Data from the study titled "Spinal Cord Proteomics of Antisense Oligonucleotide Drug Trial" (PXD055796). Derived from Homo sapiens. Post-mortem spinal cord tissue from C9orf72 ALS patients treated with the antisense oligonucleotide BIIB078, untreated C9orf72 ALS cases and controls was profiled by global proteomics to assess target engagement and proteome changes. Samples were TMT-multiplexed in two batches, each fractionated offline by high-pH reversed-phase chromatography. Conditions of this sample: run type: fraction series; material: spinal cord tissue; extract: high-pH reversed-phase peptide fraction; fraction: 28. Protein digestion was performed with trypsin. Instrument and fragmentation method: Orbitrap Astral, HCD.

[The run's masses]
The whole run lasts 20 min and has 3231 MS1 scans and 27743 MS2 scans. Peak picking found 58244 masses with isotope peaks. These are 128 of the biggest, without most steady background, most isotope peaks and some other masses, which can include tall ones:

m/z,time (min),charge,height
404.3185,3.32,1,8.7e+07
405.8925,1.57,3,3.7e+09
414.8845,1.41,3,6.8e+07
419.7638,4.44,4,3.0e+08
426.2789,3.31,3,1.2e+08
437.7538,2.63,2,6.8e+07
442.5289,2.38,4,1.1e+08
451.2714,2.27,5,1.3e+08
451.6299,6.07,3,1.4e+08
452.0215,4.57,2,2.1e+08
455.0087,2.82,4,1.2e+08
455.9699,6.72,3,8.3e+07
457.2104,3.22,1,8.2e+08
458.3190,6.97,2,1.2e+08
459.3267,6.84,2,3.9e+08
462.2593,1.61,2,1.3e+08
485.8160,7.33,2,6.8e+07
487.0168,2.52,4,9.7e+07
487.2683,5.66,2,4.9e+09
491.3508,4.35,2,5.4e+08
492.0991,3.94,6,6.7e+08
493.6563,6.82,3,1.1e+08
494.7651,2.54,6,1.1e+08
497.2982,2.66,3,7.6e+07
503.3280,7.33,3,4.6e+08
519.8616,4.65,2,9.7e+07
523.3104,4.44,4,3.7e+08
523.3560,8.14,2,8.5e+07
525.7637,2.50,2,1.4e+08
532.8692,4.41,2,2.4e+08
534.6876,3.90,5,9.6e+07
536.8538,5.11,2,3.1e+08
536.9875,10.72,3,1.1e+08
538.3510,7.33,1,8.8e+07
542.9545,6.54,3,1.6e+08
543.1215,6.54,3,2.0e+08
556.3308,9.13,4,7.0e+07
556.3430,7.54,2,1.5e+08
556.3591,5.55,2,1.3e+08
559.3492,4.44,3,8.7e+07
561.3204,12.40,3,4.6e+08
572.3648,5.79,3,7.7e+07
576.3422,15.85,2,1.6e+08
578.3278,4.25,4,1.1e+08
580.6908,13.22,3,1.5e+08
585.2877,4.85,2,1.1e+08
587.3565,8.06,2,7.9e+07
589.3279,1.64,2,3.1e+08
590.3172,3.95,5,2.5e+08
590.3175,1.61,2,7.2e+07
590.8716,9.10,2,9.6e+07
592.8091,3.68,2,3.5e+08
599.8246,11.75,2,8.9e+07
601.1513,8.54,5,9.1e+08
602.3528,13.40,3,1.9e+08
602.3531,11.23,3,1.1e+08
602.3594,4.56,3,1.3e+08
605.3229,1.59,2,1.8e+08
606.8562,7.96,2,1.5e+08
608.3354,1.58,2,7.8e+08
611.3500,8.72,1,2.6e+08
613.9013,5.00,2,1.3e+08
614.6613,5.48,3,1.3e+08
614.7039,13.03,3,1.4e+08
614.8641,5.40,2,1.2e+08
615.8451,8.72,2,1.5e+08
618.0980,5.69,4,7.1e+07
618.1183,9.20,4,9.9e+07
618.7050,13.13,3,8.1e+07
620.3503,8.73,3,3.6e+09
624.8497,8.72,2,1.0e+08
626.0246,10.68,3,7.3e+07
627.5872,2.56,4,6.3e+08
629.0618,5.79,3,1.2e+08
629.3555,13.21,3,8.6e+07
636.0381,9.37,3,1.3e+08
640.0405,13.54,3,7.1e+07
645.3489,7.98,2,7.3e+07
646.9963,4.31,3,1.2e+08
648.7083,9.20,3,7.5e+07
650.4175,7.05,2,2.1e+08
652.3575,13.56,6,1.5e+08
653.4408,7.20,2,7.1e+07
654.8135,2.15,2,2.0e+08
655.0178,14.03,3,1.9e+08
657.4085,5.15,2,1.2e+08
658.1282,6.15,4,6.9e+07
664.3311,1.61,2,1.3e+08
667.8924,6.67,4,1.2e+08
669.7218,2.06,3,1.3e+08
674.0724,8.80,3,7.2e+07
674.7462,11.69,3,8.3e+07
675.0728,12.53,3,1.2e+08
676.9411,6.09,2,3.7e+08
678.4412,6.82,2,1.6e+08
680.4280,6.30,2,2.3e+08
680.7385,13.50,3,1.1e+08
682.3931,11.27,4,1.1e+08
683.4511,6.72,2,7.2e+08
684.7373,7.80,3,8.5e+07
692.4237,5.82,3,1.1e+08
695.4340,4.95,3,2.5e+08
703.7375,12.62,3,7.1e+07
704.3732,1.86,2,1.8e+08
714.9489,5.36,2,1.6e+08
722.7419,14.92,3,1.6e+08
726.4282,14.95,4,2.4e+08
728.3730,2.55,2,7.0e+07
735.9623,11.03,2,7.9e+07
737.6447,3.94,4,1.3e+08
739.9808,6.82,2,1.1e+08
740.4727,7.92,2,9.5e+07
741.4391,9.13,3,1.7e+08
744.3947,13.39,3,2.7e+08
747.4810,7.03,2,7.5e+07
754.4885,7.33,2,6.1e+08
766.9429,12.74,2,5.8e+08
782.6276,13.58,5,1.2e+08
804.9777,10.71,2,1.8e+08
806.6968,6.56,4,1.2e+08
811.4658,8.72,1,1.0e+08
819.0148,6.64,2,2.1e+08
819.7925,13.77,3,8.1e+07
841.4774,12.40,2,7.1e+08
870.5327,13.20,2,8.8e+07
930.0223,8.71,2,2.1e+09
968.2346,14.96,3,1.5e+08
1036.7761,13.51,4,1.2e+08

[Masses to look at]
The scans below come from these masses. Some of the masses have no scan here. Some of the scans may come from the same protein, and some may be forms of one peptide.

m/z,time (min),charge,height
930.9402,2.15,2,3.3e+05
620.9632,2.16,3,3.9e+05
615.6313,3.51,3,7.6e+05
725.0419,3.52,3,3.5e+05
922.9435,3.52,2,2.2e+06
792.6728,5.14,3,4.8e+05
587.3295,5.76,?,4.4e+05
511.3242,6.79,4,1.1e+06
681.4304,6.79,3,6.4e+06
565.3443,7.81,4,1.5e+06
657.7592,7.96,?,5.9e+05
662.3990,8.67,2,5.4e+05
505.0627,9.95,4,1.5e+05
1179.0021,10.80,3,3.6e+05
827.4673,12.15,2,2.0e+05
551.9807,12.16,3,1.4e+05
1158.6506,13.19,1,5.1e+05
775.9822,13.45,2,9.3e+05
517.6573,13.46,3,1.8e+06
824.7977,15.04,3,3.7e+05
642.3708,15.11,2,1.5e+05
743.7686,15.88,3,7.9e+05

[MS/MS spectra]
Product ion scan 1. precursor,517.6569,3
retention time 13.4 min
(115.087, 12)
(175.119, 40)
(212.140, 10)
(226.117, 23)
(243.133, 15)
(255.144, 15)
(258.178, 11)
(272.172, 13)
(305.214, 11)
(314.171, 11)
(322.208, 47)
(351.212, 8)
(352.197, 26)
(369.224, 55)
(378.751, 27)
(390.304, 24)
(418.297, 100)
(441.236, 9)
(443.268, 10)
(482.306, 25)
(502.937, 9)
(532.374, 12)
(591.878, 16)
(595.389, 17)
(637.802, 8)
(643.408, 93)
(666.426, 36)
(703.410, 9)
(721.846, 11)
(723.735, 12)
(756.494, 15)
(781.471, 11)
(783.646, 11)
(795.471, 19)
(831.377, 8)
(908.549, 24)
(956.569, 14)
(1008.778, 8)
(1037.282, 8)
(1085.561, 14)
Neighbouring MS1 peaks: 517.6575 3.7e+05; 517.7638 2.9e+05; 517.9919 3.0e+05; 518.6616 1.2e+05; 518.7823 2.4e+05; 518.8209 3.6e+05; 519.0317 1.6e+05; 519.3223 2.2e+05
Assignment: (+304.21)-LPQLEALLPPR - secure
Protein: DnaJ homolog subfamily A member 4 (DNAJA4, Q8WW22)
Interpreted peaks:
418.297: b1
643.408: b3
369.224: y3
175.119: y1
666.426: y6
352.197: y3-NH3
482.306: y4
390.304: a1
908.549: y8
226.117: internal PQ
795.471: y7
595.389: y5
756.494: b4
243.133: internal LE
255.144: y2-NH3
956.569: b6
272.172: y2
314.171: internal LEA
305.214: whole tag
351.212: y3-H2O

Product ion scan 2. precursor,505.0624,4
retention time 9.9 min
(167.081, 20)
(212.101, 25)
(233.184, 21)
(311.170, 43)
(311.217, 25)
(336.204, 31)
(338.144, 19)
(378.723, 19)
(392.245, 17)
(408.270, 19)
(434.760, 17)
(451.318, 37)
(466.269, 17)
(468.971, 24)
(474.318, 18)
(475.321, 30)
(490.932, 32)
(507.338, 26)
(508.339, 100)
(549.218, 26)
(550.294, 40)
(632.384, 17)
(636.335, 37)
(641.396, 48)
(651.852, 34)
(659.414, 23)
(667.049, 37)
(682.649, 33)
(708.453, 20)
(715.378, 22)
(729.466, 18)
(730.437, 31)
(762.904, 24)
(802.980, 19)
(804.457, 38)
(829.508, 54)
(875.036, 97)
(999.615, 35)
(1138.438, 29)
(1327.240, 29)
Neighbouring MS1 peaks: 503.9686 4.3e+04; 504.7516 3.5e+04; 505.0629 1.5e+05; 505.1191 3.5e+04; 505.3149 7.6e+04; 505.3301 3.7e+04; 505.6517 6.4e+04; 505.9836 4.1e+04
Assignment: (+304.21)-VAPSAVLGPNVSIGK(+304.21) - secure
Protein: Mannose-1-phosphate guanylyltransferase regulatory subunit alpha (GMPPA, Q96IJ6)
Interpreted peaks:
508.339: y2
829.508: b6
641.396: b4-H2O
311.170: internal PNV
451.318: y1
999.615: b8
730.437: b5
475.321: b2
311.217: y3 2+
659.414: b4
708.453: y4

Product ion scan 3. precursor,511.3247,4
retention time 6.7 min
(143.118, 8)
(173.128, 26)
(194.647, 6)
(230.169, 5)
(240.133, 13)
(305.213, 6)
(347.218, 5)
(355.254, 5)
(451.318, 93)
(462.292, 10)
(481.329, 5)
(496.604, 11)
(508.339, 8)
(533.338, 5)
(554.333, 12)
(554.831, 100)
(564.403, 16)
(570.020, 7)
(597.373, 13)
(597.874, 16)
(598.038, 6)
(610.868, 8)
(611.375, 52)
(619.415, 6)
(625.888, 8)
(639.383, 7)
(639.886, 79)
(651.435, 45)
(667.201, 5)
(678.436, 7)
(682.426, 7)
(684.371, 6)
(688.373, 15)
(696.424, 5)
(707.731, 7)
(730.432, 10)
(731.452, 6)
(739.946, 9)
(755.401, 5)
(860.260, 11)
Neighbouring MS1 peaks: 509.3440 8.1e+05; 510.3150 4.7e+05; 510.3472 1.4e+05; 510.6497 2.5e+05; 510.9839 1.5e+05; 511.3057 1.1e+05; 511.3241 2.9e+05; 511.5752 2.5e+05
Assignment: (+304.21)-K(+304.21)ADAGGLGISIK(+304.21) - secure
Protein: Alpha-1-syntrophin (SNTA1, Q13424)
Interpreted peaks:
554.831: b6 2+
451.318: y1
639.886: b8 2+
611.375: b7 2+
651.435: y3
564.403: y2
462.292: b3 2+
739.946: b10 2+
305.213: whole tag
696.424: b9 2+

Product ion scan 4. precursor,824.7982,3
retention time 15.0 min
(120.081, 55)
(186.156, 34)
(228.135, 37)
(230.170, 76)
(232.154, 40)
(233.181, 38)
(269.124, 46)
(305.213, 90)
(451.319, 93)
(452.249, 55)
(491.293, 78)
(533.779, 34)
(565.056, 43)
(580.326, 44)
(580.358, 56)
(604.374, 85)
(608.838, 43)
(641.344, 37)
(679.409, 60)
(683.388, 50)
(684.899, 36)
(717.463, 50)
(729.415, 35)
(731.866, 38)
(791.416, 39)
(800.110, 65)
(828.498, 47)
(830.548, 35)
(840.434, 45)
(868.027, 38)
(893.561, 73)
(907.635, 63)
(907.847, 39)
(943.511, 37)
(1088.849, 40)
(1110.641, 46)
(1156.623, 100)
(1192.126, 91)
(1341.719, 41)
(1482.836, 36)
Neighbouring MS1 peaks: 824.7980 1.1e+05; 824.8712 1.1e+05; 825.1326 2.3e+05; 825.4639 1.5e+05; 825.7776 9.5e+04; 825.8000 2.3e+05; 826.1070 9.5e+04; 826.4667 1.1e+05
Assignment: (+304.21)-WLLLC(+57.02)NPGLADTIVEK(+304.21) with a sodium ion in place of a proton (+21.982 Da); the site is not settled - probable
Protein: Glycogen phosphorylase, brain form (PYGB, P11216)
Interpreted peaks:
451.319: y1
305.213: whole tag
604.374: b2
491.293: b1
893.561: y5
580.358: y2
717.463: b3
269.124: internal NPG
1482.836: y11
684.899: y10 2+
830.548: b4

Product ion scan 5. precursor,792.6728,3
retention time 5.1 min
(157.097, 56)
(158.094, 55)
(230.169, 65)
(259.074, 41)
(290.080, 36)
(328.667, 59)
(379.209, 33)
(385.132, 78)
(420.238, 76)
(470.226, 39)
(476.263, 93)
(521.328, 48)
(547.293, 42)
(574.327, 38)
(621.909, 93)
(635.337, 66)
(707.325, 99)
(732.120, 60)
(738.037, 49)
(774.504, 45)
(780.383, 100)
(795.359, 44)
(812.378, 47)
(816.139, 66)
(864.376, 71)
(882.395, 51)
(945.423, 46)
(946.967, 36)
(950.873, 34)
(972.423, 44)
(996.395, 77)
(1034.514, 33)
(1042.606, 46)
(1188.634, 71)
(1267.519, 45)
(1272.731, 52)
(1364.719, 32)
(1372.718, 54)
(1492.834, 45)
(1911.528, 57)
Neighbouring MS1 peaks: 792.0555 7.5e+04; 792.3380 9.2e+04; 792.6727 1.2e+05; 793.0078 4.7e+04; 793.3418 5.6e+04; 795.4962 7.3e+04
Assignment: (+304.21)-N(+0.98)GASC(+57.02)SPDDGIC(+57.02)EC(+57.02)APGFR as its M+1 isotope - favoured
Protein: Multiple epidermal growth factor-like domains protein 10 (MEGF10, Q96KG7), if the peptide is right
Interpreted peaks:
707.325: y6
476.263: y4
385.132: internal PDDG
996.395: y8
420.238: b1
864.376: b6-H2O
635.337: b4
158.094: y1-NH3
882.395: b6
795.359: b5
547.293: y5
379.209: y3

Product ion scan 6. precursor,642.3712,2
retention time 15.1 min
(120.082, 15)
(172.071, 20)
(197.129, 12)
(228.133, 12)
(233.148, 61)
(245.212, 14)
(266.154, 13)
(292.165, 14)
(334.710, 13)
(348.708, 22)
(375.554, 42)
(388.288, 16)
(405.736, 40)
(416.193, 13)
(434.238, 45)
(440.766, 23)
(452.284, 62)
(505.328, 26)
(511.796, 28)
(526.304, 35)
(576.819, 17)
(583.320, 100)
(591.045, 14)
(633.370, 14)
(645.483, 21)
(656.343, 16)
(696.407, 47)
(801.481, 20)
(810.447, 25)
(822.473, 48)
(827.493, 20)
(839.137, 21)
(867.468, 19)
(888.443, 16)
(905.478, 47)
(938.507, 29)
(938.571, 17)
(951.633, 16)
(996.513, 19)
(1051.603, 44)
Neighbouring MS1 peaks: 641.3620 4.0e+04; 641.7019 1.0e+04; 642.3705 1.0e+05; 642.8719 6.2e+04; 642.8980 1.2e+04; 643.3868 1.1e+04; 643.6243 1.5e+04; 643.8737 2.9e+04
Assignment: (+304.21)-FMLNGALTI - secure
Protein: Glycogen phosphorylase, brain form (PYGB, P11216) (or a close relative)
Interpreted peaks:
583.320: b2
452.284: b1
233.148: y2
696.407: b3
1051.603: b7
938.507: b6
810.447: b4
867.468: b5
120.082: imm F
633.370: parent-H2O 2+
416.193: internal MLNG

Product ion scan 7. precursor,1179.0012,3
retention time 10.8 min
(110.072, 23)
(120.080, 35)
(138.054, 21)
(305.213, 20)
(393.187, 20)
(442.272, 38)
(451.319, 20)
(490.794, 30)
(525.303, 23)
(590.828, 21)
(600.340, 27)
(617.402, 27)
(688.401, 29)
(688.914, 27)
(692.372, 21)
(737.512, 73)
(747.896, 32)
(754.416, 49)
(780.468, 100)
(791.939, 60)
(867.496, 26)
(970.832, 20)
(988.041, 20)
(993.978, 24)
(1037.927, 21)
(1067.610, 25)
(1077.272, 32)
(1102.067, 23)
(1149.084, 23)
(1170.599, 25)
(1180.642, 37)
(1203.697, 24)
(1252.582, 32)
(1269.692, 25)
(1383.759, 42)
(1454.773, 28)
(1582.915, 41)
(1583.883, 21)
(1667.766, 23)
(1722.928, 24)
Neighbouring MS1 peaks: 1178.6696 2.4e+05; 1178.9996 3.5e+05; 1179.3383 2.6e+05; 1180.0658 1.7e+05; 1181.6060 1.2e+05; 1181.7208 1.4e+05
Assignment: no reliable match

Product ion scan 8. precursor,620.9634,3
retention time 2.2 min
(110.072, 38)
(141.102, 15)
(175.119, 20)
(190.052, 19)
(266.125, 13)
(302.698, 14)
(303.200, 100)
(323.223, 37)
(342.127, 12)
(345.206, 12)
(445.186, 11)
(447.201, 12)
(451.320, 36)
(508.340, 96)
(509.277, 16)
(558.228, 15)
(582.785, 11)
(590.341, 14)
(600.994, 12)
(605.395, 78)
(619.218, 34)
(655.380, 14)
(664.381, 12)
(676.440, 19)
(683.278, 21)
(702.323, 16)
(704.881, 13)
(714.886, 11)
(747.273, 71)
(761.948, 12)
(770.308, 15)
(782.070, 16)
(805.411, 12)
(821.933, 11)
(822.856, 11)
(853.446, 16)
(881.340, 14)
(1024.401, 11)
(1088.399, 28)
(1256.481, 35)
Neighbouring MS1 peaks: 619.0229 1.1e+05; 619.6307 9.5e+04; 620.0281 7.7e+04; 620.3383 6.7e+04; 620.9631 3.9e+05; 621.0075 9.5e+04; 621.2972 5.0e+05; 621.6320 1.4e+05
Assignment: (+42.01)-M(+15.99)EYHQPEDPAPGK(+304.21) - secure
Protein: Ubiquitin carboxyl-terminal hydrolase MINDY-1 (MINDY1, Q8N5J2)
Interpreted peaks:
303.200: y3 2+
508.340: y2
605.395: y3
747.273: b5
110.072: imm H
451.320: y1
1256.481: b10
619.218: b4
1088.399: b8
683.278: b5-CH4SO
190.052: b1
676.440: y4
509.277: y7 2+
558.228: internal EYHQ
266.125: internal HQ
342.127: internal PED
1024.401: b8-CH4SO

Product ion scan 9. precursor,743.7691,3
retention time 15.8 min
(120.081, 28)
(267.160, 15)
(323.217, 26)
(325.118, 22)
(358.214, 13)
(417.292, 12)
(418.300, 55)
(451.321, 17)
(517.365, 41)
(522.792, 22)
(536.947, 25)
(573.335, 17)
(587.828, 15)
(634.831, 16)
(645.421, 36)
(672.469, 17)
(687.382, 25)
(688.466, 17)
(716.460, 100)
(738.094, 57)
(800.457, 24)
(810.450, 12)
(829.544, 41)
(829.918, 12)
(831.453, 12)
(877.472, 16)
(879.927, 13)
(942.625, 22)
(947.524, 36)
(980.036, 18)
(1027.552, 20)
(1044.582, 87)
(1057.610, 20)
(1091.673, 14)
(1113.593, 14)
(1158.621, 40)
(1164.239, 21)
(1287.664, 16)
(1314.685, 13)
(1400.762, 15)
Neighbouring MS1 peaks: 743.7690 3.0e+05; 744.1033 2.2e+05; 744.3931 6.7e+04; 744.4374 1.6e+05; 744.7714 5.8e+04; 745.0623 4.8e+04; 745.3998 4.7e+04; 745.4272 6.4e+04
Assignment: (+304.21)-LVQAIIENPFLNGEVIR - secure
Protein: 3-hydroxyacyl-CoA dehydrogenase type-2 (HSD17B10, Q99714)
Interpreted peaks:
716.460: b4
1044.582: y9
738.094: parent-NH3 3+
418.300: b1
829.544: b5
517.365: b2
1158.621: y10
645.421: b3
947.524: y8
120.081: imm F
687.382: y6
800.457: y7
942.625: b6
522.792: y9 2+
1027.552: y9-NH3
573.335: y5
688.466: a4
1287.664: y11
1400.762: y12
358.214: internal PFL

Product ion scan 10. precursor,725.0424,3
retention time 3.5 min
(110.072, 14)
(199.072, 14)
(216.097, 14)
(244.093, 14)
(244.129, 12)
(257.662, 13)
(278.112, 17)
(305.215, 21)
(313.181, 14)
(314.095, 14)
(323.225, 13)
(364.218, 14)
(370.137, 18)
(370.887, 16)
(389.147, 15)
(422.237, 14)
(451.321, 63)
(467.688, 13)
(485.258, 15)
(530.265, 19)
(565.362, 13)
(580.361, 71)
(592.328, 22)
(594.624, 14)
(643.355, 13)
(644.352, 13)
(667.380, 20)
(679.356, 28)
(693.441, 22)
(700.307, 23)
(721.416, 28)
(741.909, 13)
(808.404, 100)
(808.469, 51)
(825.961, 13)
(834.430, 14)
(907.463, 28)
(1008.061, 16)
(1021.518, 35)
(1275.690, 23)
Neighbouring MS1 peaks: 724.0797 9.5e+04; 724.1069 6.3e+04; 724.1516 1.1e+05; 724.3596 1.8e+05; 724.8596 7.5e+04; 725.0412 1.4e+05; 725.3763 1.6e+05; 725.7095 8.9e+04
Assignment: (+304.21)-TADSEVNTDQDIEK(+304.21) - secure
Protein: RING finger protein 214 (RNF214, Q8ND24)
Interpreted peaks:
808.404: b5
580.361: y2
451.321: y1
808.469: y4
1021.518: b7
907.463: b6
679.356: b4
693.441: y3
592.328: b3
305.215: whole tag
216.097: internal NT
244.093: internal DQ

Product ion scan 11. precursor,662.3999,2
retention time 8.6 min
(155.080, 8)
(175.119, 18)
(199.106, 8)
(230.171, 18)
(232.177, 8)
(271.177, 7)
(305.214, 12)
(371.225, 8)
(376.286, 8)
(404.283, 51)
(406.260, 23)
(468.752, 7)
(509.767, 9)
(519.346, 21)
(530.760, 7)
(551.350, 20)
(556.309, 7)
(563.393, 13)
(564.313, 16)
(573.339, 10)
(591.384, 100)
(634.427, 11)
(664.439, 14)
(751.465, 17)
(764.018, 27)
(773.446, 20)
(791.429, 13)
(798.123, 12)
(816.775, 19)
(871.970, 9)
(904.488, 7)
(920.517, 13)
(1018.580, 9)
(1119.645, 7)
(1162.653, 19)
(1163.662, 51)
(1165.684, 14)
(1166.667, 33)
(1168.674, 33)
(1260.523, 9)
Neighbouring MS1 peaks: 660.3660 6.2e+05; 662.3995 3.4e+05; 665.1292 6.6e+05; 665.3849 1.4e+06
Assignment: (+304.21)-VFLSPTSLR - secure
Protein: Proto-oncogene tyrosine-protein kinase receptor Ret (RET, P07949)
Interpreted peaks:
404.283: b1
551.350: b2
773.446: y7
175.119: y1
751.465: b4
664.439: b3
920.517: y8
305.214: whole tag
573.339: y5
1018.580: b7-H2O
376.286: a1
271.177: y2-NH3
556.309: y5-NH3

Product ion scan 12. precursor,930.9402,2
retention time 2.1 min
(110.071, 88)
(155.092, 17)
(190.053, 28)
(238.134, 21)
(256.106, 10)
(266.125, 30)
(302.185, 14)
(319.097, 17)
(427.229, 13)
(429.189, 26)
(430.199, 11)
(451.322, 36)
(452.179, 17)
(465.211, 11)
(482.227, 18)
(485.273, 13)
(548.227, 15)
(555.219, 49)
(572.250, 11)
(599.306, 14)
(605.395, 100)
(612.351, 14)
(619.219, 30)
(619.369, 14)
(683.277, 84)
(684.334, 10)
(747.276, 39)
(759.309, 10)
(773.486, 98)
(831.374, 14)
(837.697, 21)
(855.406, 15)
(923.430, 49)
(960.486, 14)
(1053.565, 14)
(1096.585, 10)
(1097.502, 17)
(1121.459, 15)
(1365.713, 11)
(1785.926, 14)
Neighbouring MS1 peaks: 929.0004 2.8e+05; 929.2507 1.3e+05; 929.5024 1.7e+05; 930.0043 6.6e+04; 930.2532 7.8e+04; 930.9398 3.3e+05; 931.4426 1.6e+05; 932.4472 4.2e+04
Same neutral mass as scan 8, in a different charge state and at about the same time. The peaks in common include scan 8's b1, b4, b5, y1 and y3.
Assignment: (+42.01)-M(+15.99)EYHQPEDPAPGK(+304.21) - secure
Protein: Ubiquitin carboxyl-terminal hydrolase MINDY-1 (MINDY1, Q8N5J2)
Interpreted peaks:
605.395: y3
773.486: y5
110.071: imm H
683.277: b5-CH4SO
555.219: b4-CH4SO
747.276: b5
451.322: y1
266.125: internal HQ
619.219: b4
190.053: b1
429.189: internal YHQ
319.097: b2
1121.459: b9-CH4SO
1096.585: y8-H2O

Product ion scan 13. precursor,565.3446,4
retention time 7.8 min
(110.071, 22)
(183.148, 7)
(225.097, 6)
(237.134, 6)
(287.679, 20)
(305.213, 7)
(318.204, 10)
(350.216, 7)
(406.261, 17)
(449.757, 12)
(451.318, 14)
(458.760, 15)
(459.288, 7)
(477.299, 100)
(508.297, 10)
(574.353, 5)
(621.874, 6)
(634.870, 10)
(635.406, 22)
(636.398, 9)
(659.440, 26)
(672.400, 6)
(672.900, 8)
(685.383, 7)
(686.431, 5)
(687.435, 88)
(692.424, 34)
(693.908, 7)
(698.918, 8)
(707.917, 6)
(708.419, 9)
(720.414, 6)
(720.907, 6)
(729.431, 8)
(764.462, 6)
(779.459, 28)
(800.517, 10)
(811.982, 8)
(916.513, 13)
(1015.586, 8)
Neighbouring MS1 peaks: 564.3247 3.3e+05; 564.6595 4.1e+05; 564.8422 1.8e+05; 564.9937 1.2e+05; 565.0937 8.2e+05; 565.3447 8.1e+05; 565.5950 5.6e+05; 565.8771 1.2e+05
Assignment: (+304.21)-TAPLIATRLVHSGPSK(+304.21) as its M+2 isotope - probable
Protein: Alpha-1-syntrophin (SNTA1, Q13424)
Interpreted peaks:
477.299: b2
687.435: b4
692.424: y4
779.459: y5
659.440: a4
635.406: y3
110.071: imm H
406.261: b1
458.760: y6 2+
451.318: y1
916.513: y6
449.757: y6-H2O 2+
800.517: b5
508.297: y7 2+
318.204: y3 2+
1015.586: y7
305.213: whole tag
350.216: internal LVH
459.288: b2-H2O
225.097: internal HS
237.134: internal VH
720.414: y11-NH3 2+
574.353: b3

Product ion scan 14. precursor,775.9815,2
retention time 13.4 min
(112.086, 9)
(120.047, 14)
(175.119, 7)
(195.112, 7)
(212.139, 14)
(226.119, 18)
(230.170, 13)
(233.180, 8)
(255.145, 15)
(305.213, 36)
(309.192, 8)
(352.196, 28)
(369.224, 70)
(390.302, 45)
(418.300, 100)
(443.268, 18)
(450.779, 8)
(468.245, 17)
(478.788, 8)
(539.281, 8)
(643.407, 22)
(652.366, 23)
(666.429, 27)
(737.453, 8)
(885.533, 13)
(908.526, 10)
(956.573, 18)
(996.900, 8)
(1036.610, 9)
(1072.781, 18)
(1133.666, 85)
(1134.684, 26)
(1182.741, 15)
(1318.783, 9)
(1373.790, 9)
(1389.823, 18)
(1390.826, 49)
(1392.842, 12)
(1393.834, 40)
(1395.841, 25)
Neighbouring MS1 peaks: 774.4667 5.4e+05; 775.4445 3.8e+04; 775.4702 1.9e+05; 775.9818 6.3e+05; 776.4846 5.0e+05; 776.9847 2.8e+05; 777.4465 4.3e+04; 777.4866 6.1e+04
The same neutral mass as scan 1, in a different charge state and at about the same time. Shared peaks include scan 1's b1, b3, b6, y1, y3 and y6.
Assignment: (+304.21)-LPQLEALLPPR - secure
Protein: DnaJ homolog subfamily A member 4 (DNAJA4, Q8WW22)
Interpreted peaks:
418.300: b1
1133.666: y10
369.224: y3
390.302: a1
305.213: whole tag
352.196: y3-NH3
666.429: y6
652.366: internal PQLEAL
643.407: b3
226.119: internal PQ
956.573: b6
468.245: internal PQLE
255.145: y2-NH3
1182.741: b8
885.533: b5
1036.610: y9
112.086: imm R-NH3
539.281: internal PQLEA
175.119: y1
195.112: internal PP

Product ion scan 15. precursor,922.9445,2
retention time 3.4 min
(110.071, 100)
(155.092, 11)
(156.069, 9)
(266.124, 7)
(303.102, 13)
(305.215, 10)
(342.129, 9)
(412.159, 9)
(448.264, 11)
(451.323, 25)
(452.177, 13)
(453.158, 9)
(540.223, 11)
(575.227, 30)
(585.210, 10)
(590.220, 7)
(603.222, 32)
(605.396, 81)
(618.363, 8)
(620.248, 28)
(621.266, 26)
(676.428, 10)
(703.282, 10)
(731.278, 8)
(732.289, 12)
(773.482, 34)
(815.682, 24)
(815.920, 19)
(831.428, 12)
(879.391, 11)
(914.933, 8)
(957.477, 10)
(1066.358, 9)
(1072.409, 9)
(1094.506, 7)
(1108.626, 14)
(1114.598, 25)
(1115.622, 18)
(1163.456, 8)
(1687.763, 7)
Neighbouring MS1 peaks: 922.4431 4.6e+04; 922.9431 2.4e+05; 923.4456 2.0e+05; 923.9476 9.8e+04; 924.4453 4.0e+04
Compared with scan 12, the neutral mass is about 15.99 Da lighter. Shared peaks include scan 12's y1, y3 and y5. Moved by the same mass: that scan's b2 to 303.102, b4 to 603.222, b5 to 731.278.
Assignment: (+42.01)-MEYHQPEDPAPGK(+304.21) - secure
Protein: Ubiquitin carboxyl-terminal hydrolase MINDY-1 (MINDY1, Q8N5J2)
Interpreted peaks:
110.071: imm H
605.396: y3
773.482: y5
603.222: b4
575.227: a4
451.323: y1
1114.598: y8
303.102: b2
585.210: b4-H2O
305.215: whole tag
676.428: y4
703.282: a5
1072.409: b8
342.129: internal PED
731.278: b5
266.124: internal HQ

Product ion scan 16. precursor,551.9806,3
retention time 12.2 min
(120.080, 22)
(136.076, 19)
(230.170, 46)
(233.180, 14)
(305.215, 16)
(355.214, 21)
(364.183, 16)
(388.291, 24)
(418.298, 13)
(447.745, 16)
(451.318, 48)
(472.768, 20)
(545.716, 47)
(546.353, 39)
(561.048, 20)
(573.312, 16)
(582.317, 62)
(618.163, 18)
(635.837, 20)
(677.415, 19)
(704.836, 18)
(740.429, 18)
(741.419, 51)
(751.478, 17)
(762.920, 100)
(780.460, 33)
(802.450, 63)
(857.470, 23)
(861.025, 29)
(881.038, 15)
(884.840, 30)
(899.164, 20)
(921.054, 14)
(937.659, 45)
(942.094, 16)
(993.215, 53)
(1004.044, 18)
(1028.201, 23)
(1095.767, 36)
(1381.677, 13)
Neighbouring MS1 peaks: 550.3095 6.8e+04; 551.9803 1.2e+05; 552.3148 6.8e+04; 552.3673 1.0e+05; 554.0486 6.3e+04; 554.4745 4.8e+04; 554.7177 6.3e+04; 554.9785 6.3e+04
Assignment: (+304.21)-LQYAIISEAWR - probable
Protein: Lambda-crystallin homolog (CRYL1, Q9Y2S2)
Interpreted peaks:
546.353: b2
780.460: b4
136.076: imm Y
305.215: whole tag
418.298: b1

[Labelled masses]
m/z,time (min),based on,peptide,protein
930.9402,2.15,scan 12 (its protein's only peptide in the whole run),(+42.01)-M(+15.99)EYHQPEDPAPGK(+304.21),MINDY1 (rests on one peptide)
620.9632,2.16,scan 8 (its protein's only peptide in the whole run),(+42.01)-M(+15.99)EYHQPEDPAPGK(+304.21),MINDY1 (rests on one peptide)
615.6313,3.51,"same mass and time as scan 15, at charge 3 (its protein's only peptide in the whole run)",(+42.01)-MEYHQPEDPAPGK(+304.21),MINDY1 (rests on one peptide)
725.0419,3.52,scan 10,(+304.21)-TADSEVNTDQDIEK(+304.21),RNF214
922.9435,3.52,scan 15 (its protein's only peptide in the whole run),(+42.01)-MEYHQPEDPAPGK(+304.21),MINDY1 (rests on one peptide)
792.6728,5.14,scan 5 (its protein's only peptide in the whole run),(+304.21)-N(+0.98)GASC(+57.02)SPDDGIC(+57.02)EC(+57.02)APGFR as its M+1 isotope (uncertain),"MEGF10, if the peptide is right (rests on one peptide)"
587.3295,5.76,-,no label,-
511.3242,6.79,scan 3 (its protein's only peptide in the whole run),(+304.21)-K(+304.21)ADAGGLGISIK(+304.21),SNTA1 (rests on one peptide)
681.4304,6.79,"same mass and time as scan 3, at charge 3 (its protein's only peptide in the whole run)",(+304.21)-K(+304.21)ADAGGLGISIK(+304.21),SNTA1 (rests on one peptide)
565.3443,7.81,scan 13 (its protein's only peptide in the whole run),(+304.21)-TAPLIATRLVHSGPSK(+304.21) as its M+2 isotope,SNTA1 (rests on one peptide)
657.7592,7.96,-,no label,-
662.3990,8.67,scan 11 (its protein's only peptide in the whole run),(+304.21)-VFLSPTSLR,RET (rests on one peptide)
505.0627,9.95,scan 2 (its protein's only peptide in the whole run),(+304.21)-VAPSAVLGPNVSIGK(+304.21),GMPPA (rests on one peptide)
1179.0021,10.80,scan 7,no label,-
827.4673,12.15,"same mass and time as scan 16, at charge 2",(+304.21)-LQYAIISEAWR,CRYL1
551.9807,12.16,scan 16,(+304.21)-LQYAIISEAWR,CRYL1
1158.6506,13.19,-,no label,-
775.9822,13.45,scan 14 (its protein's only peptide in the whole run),(+304.21)-LPQLEALLPPR,DNAJA4 (rests on one peptide)
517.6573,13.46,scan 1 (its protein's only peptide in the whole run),(+304.21)-LPQLEALLPPR,DNAJA4 (rests on one peptide)
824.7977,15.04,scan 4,"(+304.21)-WLLLC(+57.02)NPGLADTIVEK(+304.21) plus a sodium ion in place of a proton (+21.982 Da), site not determined",PYGB
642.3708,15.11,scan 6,(+304.21)-FMLNGALTI,PYGB (or a close relative)
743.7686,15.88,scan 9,(+304.21)-LVQAIIENPFLNGEVIR,HSD17B10

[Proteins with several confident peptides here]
- Scans 3 and 13: 2 peptides of Alpha-1-syntrophin (SNTA1, Q13424). These scans cover residues 92-103 and 340-355 of its 505 residues.
- Scans 4 and 6: 2 peptides of Glycogen phosphorylase, brain form (PYGB, P11216). These scans cover residues 492-507 and 682-690 of its 843 residues. 1 of the peptides could also come from a close relative.